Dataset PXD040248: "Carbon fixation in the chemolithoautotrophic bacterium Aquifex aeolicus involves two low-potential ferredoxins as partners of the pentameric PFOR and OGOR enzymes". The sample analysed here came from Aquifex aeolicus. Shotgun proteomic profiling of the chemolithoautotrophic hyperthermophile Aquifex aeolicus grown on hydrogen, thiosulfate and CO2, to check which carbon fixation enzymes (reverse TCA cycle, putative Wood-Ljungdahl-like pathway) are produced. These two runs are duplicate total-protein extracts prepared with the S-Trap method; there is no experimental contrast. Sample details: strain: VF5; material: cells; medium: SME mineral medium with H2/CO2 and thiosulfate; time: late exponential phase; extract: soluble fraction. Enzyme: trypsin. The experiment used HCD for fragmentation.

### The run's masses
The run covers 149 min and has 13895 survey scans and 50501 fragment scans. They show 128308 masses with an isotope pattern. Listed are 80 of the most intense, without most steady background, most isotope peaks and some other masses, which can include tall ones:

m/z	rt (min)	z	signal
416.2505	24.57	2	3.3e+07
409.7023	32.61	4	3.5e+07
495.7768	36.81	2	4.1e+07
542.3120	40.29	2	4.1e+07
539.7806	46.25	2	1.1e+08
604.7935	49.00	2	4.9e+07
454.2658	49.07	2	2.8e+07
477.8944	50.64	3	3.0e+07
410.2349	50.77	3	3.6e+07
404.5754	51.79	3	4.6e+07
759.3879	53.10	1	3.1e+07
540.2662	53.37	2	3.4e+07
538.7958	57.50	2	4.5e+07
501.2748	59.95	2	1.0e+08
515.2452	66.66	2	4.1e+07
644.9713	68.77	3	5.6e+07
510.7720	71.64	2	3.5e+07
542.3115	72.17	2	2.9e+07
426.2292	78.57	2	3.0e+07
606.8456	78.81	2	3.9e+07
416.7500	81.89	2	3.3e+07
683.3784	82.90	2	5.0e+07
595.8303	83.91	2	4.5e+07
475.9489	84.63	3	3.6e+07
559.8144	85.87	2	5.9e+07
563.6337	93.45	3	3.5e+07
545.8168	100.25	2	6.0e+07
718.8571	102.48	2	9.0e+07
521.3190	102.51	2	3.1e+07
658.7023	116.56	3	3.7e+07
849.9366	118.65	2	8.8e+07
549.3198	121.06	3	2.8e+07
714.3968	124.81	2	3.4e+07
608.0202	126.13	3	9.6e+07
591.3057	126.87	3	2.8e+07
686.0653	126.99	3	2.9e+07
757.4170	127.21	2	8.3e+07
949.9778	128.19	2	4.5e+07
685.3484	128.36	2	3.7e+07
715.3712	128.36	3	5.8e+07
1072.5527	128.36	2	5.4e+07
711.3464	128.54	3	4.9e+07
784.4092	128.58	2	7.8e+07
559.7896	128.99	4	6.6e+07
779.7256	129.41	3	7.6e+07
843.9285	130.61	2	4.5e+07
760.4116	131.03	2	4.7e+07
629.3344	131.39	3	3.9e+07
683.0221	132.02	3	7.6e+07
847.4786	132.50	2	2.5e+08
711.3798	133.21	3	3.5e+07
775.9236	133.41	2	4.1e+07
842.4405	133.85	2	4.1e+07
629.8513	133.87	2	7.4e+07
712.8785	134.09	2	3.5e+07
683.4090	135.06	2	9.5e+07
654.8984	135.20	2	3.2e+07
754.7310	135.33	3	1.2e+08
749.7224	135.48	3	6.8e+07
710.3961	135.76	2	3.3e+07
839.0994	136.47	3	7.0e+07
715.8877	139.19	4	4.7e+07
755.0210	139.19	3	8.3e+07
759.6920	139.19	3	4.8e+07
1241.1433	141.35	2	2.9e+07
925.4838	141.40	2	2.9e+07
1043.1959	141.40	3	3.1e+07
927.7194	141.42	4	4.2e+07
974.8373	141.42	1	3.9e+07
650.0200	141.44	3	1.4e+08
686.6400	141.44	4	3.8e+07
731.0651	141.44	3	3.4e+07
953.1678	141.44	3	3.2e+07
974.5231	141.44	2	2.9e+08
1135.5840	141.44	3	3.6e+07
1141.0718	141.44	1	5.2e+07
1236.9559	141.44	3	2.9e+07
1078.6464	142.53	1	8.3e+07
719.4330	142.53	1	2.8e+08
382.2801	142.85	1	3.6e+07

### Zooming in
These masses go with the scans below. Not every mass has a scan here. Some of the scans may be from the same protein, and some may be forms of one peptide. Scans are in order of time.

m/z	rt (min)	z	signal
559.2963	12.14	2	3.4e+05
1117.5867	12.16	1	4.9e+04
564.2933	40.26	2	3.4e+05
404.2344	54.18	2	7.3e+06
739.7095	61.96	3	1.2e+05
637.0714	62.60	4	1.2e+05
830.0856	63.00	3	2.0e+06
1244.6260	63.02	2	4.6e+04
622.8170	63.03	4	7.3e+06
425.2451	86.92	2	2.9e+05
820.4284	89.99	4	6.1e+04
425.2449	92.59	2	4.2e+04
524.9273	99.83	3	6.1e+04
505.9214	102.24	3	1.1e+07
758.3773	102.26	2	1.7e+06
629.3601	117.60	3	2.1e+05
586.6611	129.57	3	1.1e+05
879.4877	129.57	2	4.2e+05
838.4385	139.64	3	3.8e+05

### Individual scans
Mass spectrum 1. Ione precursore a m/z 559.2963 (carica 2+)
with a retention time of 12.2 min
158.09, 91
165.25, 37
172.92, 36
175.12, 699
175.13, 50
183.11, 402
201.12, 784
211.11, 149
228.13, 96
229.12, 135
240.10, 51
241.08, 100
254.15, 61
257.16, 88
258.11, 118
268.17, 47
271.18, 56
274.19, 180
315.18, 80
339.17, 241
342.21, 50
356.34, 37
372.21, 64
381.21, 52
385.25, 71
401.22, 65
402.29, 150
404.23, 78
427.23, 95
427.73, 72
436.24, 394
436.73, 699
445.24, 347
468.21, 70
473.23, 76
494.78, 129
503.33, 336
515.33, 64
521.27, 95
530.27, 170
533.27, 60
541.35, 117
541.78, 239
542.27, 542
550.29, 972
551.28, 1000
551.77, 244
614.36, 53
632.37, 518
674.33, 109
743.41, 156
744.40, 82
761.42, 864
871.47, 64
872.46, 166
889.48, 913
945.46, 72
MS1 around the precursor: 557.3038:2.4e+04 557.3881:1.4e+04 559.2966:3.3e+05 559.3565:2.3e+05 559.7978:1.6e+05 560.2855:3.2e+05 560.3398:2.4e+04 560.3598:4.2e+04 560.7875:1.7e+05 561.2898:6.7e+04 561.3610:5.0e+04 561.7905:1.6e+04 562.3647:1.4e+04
Marked peaks: parent-H2O++ = 550.29; y7 = 889.48; y6 = 761.42; a2 = 201.12; y1 = 175.12; y7-NH3++ = 436.73; y5 = 632.37; y7-H2O++ = 436.24; y7++ = 445.24; y4 = 503.33; b3-H2O = 339.17; y2 = 274.19; y7-NH3 = 872.46; y6-H2O = 743.41; y3 = 402.29; b2-H2O = 211.11; b2 = 229.12; y8++ = 494.78; int(QE) = 258.11; int(VQ) = 228.13; y1-NH3 = 158.09; y2-NH3 = 257.16; y6-NH3 = 744.40; b4-H2O = 468.21; y7-H2O = 871.47; y6-H2O++ = 372.21; y5-H2O = 614.36; y6++ = 381.21; int(QE-H2O) = 240.10
Match: EVQEETKVR - almost certain, 99%

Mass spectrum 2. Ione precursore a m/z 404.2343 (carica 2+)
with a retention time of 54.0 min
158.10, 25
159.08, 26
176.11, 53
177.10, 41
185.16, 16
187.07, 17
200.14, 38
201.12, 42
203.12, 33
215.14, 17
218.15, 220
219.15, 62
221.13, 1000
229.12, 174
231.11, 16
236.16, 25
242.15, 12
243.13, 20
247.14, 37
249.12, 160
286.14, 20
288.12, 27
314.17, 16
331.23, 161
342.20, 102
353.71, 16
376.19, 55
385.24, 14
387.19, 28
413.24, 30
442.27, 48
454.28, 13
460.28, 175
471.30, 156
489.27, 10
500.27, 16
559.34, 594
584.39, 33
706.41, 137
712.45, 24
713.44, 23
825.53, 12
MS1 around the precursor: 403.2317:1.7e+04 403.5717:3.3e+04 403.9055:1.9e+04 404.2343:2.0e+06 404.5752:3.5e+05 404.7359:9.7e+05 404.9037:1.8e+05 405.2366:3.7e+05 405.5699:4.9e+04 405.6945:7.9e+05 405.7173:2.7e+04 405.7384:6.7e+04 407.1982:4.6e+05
Marked peaks: a2 = 221.13; y5 = 559.34; y2 = 218.15; y4 = 460.28; int(VE) = 229.12; y3 = 331.23; b2 = 249.12; y6 = 706.41; int(VEL) = 342.20; int(FV-CO) = 219.15; int(FVE) = 376.19; y4-H2O = 442.27; y2-NH3 = 201.12; y2-H2O = 200.14; int(FV) = 247.14; int(VELA) = 413.24; int(EL) = 243.13; int(EL-CO) = 215.14; int(ELA) = 314.17; b2-H2O = 231.11; y6++ = 353.71; int(FVEL) = 489.27
Match: TFVELAK - about even, 50%; TFVEIAK - about even, 50%
I/L variants: identical fragment masses.

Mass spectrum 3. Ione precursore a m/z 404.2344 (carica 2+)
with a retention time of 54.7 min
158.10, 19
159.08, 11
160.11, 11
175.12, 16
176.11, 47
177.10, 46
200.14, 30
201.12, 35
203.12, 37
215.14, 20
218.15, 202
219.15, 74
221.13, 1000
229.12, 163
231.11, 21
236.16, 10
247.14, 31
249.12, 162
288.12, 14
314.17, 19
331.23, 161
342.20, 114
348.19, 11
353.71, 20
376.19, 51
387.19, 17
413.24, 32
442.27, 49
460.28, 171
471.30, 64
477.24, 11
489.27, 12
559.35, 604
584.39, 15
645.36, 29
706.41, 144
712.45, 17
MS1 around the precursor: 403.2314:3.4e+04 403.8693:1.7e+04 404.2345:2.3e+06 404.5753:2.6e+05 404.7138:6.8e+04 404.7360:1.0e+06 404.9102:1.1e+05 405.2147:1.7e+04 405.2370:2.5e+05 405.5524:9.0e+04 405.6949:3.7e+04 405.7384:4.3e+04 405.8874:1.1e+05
Marked peaks: a2 = 221.13; y5 = 559.35; y2 = 218.15; y4 = 460.28; int(VE) = 229.12; b2 = 249.12; y3 = 331.23; y6 = 706.41; int(VEL) = 342.20; int(FV-CO) = 219.15; int(FVE) = 376.19; y4-H2O = 442.27; y2-NH3 = 201.12; int(VELA) = 413.24; int(FV) = 247.14; y2-H2O = 200.14; b2-H2O = 231.11; y6++ = 353.71; int(ELA) = 314.17; int(FVEL) = 489.27; b3 = 348.19; b4 = 477.24
Match: TFVELAK - about even, 50%; TFVEIAK - about even, 50%
I/L variants: identical fragment masses.

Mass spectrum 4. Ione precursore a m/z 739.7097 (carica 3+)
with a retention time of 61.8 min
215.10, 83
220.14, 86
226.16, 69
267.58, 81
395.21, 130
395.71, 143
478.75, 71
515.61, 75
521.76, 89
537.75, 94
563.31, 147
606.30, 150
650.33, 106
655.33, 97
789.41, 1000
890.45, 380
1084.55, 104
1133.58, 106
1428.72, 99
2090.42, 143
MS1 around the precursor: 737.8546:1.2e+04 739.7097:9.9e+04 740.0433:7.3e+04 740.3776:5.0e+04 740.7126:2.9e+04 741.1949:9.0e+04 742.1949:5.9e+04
Marked peaks: y7 = 789.41; y5 = 563.31; y7++ = 395.21; y11 = 1133.58; b9 = 1084.55; b13 = 1428.72; b12-H2O++ = 655.33; b8++ = 478.75; b2 = 226.16
Match: PKPVQQYDQGSVTPETTVSR - highly likely, 90%

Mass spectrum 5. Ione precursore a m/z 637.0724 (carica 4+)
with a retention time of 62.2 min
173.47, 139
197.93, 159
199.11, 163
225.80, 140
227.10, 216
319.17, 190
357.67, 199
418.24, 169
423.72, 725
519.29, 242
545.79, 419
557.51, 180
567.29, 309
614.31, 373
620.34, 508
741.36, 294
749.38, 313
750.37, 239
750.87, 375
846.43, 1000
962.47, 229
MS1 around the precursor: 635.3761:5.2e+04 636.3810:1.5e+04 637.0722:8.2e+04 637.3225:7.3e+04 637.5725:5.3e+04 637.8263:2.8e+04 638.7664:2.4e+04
Marked peaks: nothing assigned
Match: none found

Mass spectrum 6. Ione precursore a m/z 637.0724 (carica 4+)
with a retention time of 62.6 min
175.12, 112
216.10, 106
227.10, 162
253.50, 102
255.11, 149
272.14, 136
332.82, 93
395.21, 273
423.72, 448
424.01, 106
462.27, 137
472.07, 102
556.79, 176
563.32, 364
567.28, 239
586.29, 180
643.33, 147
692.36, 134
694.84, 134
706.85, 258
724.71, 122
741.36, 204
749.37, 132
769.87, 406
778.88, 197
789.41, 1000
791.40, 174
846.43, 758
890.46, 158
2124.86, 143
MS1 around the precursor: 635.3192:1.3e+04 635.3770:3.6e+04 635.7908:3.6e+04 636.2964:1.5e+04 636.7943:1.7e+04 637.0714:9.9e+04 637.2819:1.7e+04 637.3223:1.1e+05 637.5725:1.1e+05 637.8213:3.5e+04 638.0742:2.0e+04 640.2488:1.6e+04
Marked peaks: y7 = 789.41; b13-H2O++ = 769.87; y5 = 563.32; y7++ = 395.21; b11++ = 706.85; b13++ = 778.88; b15+++ = 586.29; b9++ = 556.79; int(PE) = 227.10; y8 = 890.46; b2-NH3 = 255.11; y4 = 462.27; b2 = 272.14; y6 = 692.36; y1 = 175.12
Match: DRPKPVQQYD[+57.0215]QGSVTPETTVSR - less likely, 35%

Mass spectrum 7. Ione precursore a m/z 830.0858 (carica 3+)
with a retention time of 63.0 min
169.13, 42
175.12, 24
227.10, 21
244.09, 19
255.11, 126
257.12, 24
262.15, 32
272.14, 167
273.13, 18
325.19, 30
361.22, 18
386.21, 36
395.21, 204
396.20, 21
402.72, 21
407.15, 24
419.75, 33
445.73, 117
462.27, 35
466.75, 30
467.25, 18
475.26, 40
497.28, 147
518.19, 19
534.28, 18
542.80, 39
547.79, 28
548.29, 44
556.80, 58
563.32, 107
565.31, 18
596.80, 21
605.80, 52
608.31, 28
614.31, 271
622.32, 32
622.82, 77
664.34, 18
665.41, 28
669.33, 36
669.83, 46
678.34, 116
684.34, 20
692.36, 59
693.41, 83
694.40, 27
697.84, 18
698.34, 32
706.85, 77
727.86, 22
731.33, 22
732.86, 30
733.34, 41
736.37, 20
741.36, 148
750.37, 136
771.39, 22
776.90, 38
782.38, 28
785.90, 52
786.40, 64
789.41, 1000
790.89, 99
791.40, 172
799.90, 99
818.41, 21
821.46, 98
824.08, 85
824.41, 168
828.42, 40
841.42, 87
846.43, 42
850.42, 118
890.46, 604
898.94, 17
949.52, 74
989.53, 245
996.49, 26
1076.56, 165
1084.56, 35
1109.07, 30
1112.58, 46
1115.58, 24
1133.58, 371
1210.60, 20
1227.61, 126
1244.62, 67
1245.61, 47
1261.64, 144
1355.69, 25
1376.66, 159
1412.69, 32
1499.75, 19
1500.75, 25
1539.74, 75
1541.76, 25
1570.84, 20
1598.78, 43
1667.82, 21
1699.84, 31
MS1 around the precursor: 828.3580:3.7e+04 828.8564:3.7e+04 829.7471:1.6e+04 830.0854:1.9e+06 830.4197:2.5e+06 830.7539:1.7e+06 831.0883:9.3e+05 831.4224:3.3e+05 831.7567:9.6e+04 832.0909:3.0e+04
Relative to scan 4, the neutral mass is about 271.13 Da heavier. Shared peaks include scan 4's y5, y7, y7++ and y11. Moved by the same mass, divided by the ion's charge: scan 4's b2 to 497.28 (b4 here), b8++ to 614.31 (b10++ here), b13 to 1699.84 (b15 here).
Marked peaks: y7 = 789.41; y8 = 890.46; y11 = 1133.58; b10++ = 614.31; y9 = 989.53; y7++ = 395.21; b14-H2O++ isotope = 791.40; parent-NH3+++ = 824.41; b2 = 272.14; y10 = 1076.56; y13 = 1376.66; b13-H2O++ = 741.36; b4 = 497.28; y12 = 1261.64; b13++ = 750.37; b2-NH3 = 255.11; b10 = 1227.61; b15++ = 850.42; y8++ = 445.73; b11++ = 678.34; y5 = 563.32; b14-H2O++ = 790.89; b14++ = 799.90; b7 = 821.46; b15-H2O++ = 841.42; parent-H2O+++ = 824.08; b6 = 693.41; b12++ = 706.85; y14 = 1539.74; b8 = 949.52; parent++ = 1244.62; y6 = 692.36; b9++ = 556.80; b10-NH3++ = 605.80; b9 = 1112.58; b11-NH3++ = 669.83; b9-NH3++ = 548.29; b14 = 1598.78; b8++ = 475.26; b11-H2O++ = 669.33; y4 = 462.27; b12 = 1412.69; b12-NH3++ = 698.34; y2 = 262.15; y12-H2O++ = 622.32; b15 = 1699.84; int(PVQ) = 325.19; b8-NH3++ = 466.75; y20++ = 1109.07; a6 = 665.41; b9-H2O++ = 547.79; y18++ = 996.49; y11-H2O = 1115.58; int(PVQQYD) = 731.33; b12-H2O++ = 697.84; y3 = 361.22
Match: DRPKPVQQYDQGSVTPETTVSR - almost certain, 99%

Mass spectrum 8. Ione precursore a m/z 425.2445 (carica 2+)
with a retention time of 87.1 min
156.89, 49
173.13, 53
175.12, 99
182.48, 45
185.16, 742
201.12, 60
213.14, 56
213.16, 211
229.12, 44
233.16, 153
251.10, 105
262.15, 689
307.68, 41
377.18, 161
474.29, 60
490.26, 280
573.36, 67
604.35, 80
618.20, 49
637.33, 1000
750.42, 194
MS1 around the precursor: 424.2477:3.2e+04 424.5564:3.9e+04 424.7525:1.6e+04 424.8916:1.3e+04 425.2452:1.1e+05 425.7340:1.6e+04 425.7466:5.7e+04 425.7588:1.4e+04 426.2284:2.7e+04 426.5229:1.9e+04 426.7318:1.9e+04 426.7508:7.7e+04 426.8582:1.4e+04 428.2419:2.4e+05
Marked peaks: y5 = 637.33; a2 = 185.16; y2 = 262.15; y4 = 490.26; b2 = 213.16; y6 = 750.42; y3 = 377.18; y1 = 175.12; int(ID-CO) = 201.12; int(ID) = 229.12
Match: VLFIDSR - about even, 50%; VLFLDSR - about even, 50%
I/L variants: identical fragment masses.

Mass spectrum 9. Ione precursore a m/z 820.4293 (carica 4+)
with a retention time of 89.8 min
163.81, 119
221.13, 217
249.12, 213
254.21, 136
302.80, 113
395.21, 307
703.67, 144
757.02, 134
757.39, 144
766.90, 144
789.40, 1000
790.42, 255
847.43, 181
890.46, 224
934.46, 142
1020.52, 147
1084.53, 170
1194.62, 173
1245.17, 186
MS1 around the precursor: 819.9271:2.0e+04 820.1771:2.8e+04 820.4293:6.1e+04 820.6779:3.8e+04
Marked peaks: y7 = 789.40; y7++ = 395.21; y8 = 890.46; a2 = 221.13; b2 = 249.12
Match: TFVEIAKDRPKPVQQYDQGSVTPETTVSR as its M+2 isotope - about even, 60%

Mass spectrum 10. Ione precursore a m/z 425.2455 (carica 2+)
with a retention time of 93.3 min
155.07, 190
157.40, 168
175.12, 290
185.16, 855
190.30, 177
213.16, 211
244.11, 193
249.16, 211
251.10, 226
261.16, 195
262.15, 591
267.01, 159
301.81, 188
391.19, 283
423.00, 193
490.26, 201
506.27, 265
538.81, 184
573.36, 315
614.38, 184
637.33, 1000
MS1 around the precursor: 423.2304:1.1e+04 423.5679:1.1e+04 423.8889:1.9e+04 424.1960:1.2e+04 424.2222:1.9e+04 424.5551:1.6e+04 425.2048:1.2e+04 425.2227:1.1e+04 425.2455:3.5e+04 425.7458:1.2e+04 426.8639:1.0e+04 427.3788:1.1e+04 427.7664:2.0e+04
Marked peaks: y5 = 637.33; a2 = 185.16; y2 = 262.15; y1 = 175.12; b2 = 213.16; y4 = 490.26
Match: VLFIDSR - about even, 50%; VLFLDSR - about even, 50%
I/L variants: identical fragment masses.

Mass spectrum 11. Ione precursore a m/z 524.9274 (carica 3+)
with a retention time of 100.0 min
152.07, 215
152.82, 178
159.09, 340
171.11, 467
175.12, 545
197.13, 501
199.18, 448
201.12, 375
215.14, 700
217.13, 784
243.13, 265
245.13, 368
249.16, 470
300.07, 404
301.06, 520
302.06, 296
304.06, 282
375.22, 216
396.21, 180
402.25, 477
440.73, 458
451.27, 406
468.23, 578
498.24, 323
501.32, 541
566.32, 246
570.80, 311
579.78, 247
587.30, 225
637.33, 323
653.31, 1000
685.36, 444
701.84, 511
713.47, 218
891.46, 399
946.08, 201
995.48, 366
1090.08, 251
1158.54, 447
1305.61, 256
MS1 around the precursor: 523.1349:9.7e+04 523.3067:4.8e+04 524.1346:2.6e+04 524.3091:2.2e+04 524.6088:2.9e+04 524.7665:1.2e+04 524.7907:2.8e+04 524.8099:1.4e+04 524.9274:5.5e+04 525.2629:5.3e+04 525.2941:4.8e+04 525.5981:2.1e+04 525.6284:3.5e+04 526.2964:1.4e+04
Marked peaks: y9++ = 653.31; y10+++ = 468.23; y1 = 175.12; y10++ = 701.84; b2 = 171.11; y6++ = 440.73; y8 = 1158.54; y3 = 451.27; y7 = 995.48; y7++ = 498.24; y4 = 637.33; y9 = 1305.61; y8++ = 579.78
Match: GIPFYDDKE[+57.0215]LYR - more likely than not, 65%; GIPFYDD[+57.0215]KELYR - less likely, 5%
These differ only in where the modification sits.

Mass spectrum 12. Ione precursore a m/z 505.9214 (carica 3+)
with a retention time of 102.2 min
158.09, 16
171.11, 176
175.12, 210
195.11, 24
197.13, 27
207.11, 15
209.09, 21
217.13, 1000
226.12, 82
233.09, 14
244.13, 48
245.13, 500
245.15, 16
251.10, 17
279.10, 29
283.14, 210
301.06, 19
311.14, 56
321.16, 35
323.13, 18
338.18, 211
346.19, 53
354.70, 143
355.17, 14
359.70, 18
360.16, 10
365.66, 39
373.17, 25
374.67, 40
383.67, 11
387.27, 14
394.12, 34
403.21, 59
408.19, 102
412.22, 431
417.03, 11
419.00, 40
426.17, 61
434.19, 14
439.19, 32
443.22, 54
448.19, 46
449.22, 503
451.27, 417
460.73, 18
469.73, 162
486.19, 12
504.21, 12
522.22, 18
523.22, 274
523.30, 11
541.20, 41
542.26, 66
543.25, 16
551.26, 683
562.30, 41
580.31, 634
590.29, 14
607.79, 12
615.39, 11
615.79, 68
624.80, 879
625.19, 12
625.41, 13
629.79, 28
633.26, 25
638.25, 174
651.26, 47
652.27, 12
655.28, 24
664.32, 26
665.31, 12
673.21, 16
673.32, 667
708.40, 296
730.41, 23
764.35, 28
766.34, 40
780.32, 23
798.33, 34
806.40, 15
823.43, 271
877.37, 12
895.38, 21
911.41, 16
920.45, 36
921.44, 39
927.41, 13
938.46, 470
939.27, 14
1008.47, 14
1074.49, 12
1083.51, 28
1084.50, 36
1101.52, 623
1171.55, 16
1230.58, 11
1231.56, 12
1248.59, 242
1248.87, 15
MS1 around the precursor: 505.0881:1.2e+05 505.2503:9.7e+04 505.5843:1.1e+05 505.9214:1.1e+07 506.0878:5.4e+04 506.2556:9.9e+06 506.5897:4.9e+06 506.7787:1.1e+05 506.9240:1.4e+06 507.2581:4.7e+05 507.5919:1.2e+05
Marked peaks: int(PF-CO) = 217.13; y9++ = 624.80; y8++ = 551.26; y10++ = 673.32; y4 = 580.31; y8 = 1101.52; y10+++ = 449.22; int(PF) = 245.13; y7 = 938.46; y6++ = 412.22; y3 = 451.27; y5 = 708.40; int(PFYD) = 523.22; y6 = 823.43; y9 = 1248.59; y2 = 338.18; y1 = 175.12; int(FY-CO) = 283.14; b2 = 171.11; int(PFYDD) = 638.25; y7++ = 469.73; y5++ = 354.70; int(PFY) = 408.19; y9-H2O++ = 615.79; y8-H2O++ = 542.26; int(FYD) = 426.17; y6-H2O++ = 403.21; int(FY) = 311.14; y5-NH3++ = 346.19; int(DK) = 244.13; int(FYDD) = 541.20; y4-H2O = 562.30; int(PFYDDK) = 766.34; y7-NH3 = 921.44; y7-H2O = 920.45; y8-NH3 = 1084.50; y2-NH3 = 321.16; int(YDD) = 394.12; int(YD) = 279.10; y8-H2O = 1083.51; y10-H2O++ = 664.32; int(DKE) = 373.17; y7-H2O++ = 460.73; int(YDDK) = 522.22; int(YD-CO) = 251.10; y1-NH3 = 158.09; y6-NH3 = 806.40; y9-NH3 = 1231.56; y9-H2O = 1230.58
Match: GIPFYDDKELYR - almost certain, 99%

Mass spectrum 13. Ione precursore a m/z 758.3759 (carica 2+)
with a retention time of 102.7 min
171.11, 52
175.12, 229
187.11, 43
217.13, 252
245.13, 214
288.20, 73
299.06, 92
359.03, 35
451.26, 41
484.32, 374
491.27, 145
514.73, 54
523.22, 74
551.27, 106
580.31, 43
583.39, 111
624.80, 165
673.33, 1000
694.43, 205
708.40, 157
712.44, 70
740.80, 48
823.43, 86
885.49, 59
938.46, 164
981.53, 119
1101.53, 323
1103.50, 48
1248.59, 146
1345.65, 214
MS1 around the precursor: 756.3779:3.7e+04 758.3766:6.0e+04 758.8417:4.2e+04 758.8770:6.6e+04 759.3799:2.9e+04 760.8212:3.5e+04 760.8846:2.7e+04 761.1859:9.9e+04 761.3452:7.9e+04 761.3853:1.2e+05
The same neutral mass as scan 12, at another charge and at about the same time. Recurring here: scan 12's y5, y6, y7, y8, y8++, y9, y9++ and y10++.
Marked peaks: y10++ = 673.33; y8 = 1101.53; int(PF-CO) = 217.13; y1 = 175.12; int(PF) = 245.13; y10 = 1345.65; y9++ = 624.80; y7 = 938.46; y5 = 708.40; y9 = 1248.59; y8++ = 551.27; y6 = 823.43; int(PFYD) = 523.22; b2 = 171.11; y4 = 580.31; y3 = 451.26
Match: GIPFYDDKELYR - almost certain, 99%

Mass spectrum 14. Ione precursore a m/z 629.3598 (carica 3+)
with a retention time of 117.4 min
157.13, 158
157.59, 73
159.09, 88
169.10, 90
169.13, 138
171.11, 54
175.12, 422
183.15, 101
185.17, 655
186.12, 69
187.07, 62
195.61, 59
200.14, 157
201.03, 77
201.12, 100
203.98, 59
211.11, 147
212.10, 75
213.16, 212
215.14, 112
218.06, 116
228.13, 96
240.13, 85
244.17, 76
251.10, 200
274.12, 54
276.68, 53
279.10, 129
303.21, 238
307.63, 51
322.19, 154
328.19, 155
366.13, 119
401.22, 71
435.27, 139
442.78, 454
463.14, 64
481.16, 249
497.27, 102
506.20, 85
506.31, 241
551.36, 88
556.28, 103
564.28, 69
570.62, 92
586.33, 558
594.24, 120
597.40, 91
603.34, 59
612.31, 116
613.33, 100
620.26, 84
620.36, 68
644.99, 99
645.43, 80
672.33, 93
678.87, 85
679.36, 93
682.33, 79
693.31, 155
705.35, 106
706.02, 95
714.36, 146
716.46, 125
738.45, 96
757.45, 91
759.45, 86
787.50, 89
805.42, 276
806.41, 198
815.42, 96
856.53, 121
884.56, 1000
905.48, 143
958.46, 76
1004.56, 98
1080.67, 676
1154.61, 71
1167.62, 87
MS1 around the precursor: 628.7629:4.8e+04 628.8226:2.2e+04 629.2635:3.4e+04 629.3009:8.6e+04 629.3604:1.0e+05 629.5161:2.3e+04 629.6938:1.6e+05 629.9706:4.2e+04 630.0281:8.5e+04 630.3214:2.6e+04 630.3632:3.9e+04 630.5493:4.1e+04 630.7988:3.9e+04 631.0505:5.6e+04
Marked peaks: y9 = 884.56; y11 = 1080.67; a2 = 185.17; y9++ = 442.78; int(DYSD) = 481.16; b2 = 213.16; b6 = 693.31; b3 = 328.19; y7 = 716.46; int(DYS) = 366.13; int(PAASGI) = 497.27; y8 = 787.50; int(PAA) = 240.13; y6 = 645.43
Match: IVDYSDLPVPAASGIIKK - highly likely, 90%

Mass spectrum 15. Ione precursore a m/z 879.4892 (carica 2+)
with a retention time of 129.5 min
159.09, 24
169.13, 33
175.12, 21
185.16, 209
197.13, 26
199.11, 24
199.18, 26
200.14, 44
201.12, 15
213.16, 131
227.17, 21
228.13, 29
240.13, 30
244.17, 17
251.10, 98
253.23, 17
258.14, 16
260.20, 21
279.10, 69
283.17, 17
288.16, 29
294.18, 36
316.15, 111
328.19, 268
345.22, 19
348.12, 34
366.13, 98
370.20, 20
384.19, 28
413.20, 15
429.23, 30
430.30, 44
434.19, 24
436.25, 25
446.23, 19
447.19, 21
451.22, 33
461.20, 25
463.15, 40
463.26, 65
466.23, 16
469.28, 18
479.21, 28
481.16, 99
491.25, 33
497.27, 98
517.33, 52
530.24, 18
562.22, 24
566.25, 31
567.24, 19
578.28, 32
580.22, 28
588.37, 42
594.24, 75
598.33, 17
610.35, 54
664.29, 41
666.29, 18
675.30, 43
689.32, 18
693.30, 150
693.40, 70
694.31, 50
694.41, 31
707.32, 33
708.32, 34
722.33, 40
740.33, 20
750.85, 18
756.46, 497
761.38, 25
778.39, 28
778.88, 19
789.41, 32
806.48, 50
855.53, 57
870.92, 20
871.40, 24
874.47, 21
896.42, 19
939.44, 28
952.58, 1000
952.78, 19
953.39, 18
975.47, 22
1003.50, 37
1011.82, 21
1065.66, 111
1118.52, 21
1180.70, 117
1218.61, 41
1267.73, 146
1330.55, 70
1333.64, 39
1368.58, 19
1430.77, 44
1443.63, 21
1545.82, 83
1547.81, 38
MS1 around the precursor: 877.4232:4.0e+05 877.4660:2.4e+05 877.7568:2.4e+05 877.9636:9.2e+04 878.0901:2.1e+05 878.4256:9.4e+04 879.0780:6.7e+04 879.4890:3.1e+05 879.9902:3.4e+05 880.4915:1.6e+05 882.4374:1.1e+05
Compared with scan 14, the neutral mass is about 128.09 Da lighter. Recurring here: that scan's b2 and b3. Moved by the same mass: scan 14's y6 to 517.33 (y5 here), y7 to 588.37 (y6 here), y9 to 756.46 (y8 here), y11 to 952.58 (y10 here).
Marked peaks: y10 = 952.58; y8 = 756.46; b3 = 328.19; a2 = 185.16; y13 = 1267.73; b2 = 213.16; y12 = 1180.70; y11 = 1065.66; int(SDL) = 316.15; int(DYSD) = 481.16; int(DYS) = 366.13; int(PAASGI) = 497.27; int(YS) = 251.10; y15 = 1545.82; int(DY) = 279.10; a4 = 463.26; y9 = 855.53; y5 = 517.33; y4 = 430.30; b6-H2O = 675.30; y6 = 588.37; int(PVP) = 294.18; int(DYS-H2O) = 348.12; b4 = 491.25; int(PV-CO) = 169.13; b5 = 578.28; int(PAA) = 240.13; int(PAASG) = 384.19; int(YSDL) = 479.21; int(PV) = 197.13; int(II-CO) = 199.18; int(PVPAA) = 436.25; y2 = 260.20; int(II) = 227.17; int(SGI) = 258.14; int(SDLP) = 413.20
Match: IVDYSDLPVPAASGIIK - almost certain, 99%

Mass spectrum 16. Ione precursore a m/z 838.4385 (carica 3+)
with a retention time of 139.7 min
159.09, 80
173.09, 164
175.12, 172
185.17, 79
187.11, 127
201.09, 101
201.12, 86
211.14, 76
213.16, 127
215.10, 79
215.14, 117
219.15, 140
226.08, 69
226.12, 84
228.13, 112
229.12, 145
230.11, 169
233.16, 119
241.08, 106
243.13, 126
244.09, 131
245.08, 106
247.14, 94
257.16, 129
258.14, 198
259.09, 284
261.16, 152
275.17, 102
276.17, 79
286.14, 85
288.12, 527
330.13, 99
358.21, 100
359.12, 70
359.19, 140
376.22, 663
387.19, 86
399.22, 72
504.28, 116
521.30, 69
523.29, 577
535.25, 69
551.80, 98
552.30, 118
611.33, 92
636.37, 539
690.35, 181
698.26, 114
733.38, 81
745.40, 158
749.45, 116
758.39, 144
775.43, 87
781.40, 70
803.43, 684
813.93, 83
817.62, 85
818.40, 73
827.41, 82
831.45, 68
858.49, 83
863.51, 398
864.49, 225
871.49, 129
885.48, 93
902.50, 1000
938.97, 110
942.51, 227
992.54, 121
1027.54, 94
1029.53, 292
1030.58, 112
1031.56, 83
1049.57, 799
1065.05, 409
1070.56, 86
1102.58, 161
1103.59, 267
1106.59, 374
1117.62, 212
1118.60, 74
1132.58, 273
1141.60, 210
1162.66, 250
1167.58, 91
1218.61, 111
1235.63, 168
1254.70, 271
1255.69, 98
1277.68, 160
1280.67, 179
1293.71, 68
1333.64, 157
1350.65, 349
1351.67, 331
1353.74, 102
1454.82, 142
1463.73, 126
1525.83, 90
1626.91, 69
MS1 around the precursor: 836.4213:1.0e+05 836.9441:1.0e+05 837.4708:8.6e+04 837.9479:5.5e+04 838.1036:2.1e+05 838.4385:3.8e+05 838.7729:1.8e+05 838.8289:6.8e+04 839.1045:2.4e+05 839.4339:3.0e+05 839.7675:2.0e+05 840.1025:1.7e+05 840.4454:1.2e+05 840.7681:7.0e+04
Marked peaks: b8 = 902.50; b9 = 1049.57; b7 = 803.43; y3 = 376.22; y4 = 523.29; y5 = 636.37; y7 = 863.51; y9 = 1106.59; y11 = 1350.65; b10 = 1162.66; y2-NH3 = 258.14; b6 = 690.35; int(TQ) = 230.11; y10 = 1235.63; b11 = 1277.68; y11-NH3 = 1333.64; int(FL) = 261.16; int(LD) = 229.12; int(VF-CO) = 219.15; y3-NH3 = 359.19; int(EN) = 244.09; y2-H2O = 257.16; int(IV) = 213.16; y12 = 1463.73; y8 = 992.54; int(FL-CO) = 233.16; b4 = 504.28; y6 = 749.45; int(NI) = 228.13; y10-NH3 = 1218.61; b16++ = 938.97; int(DE) = 245.08; y2 = 275.17; y3-H2O = 358.21; int(VF) = 247.14; b8-NH3 = 885.48; int(LD-CO) = 201.12; b9-H2O = 1031.56; b2 = 276.17; int(IV-CO) = 185.17; int(EGIV) = 399.22; int(DEN) = 359.12; int(EN-H2O) = 226.08
Match: KFLDEGIVFIDENENILFTQK as its M+1 isotope - almost certain, 99%

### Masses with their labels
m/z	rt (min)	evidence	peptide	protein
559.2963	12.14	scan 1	EVQEETKVR	bpsA
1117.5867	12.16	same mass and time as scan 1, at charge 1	EVQEETKVR	bpsA
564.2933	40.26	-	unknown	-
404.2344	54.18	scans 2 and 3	TFVELAK (I or L uncertain)	bpsA
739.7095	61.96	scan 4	PKPVQQYDQGSVTPETTVSR	bpsA
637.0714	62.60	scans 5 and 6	DRPKPVQQYD[+57.0215]QGSVTPETTVSR (only a guess)	bpsA, if the peptide is right
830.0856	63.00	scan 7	DRPKPVQQYDQGSVTPETTVSR	bpsA
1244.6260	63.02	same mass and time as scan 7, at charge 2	DRPKPVQQYDQGSVTPETTVSR	bpsA
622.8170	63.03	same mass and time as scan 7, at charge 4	DRPKPVQQYDQGSVTPETTVSR	bpsA
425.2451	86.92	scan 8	VLFIDSR (I or L uncertain)	bpsA
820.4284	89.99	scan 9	TFVEIAKDRPKPVQQYDQGSVTPETTVSR as its M+2 isotope (uncertain)	bpsA, if the peptide is right
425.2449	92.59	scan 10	VLFIDSR (I or L uncertain)	bpsA
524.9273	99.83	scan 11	GIPFYDDKE[+57.0215]LYR (uncertain)	bpsA, if the peptide is right
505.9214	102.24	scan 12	GIPFYDDKELYR	bpsA
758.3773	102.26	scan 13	GIPFYDDKELYR	bpsA
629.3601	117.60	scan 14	IVDYSDLPVPAASGIIKK	bpsA
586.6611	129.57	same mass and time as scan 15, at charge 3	IVDYSDLPVPAASGIIK	bpsA
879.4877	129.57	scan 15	IVDYSDLPVPAASGIIK	bpsA
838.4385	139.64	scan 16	KFLDEGIVFIDENENILFTQK as its M+1 isotope	bpsA

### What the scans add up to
- Scans 1, 2, 3, 4, 7, 8, 10, 12, 13, 14, 15 and 16: 9 peptides of N(4)-bis(aminopropyl)spermidine synthase (bpsA, O67635). These scans cover residues 10-18, 40-77 and 102-149 of its 355 residues. Scans 6, 9 and 11 may belong here too.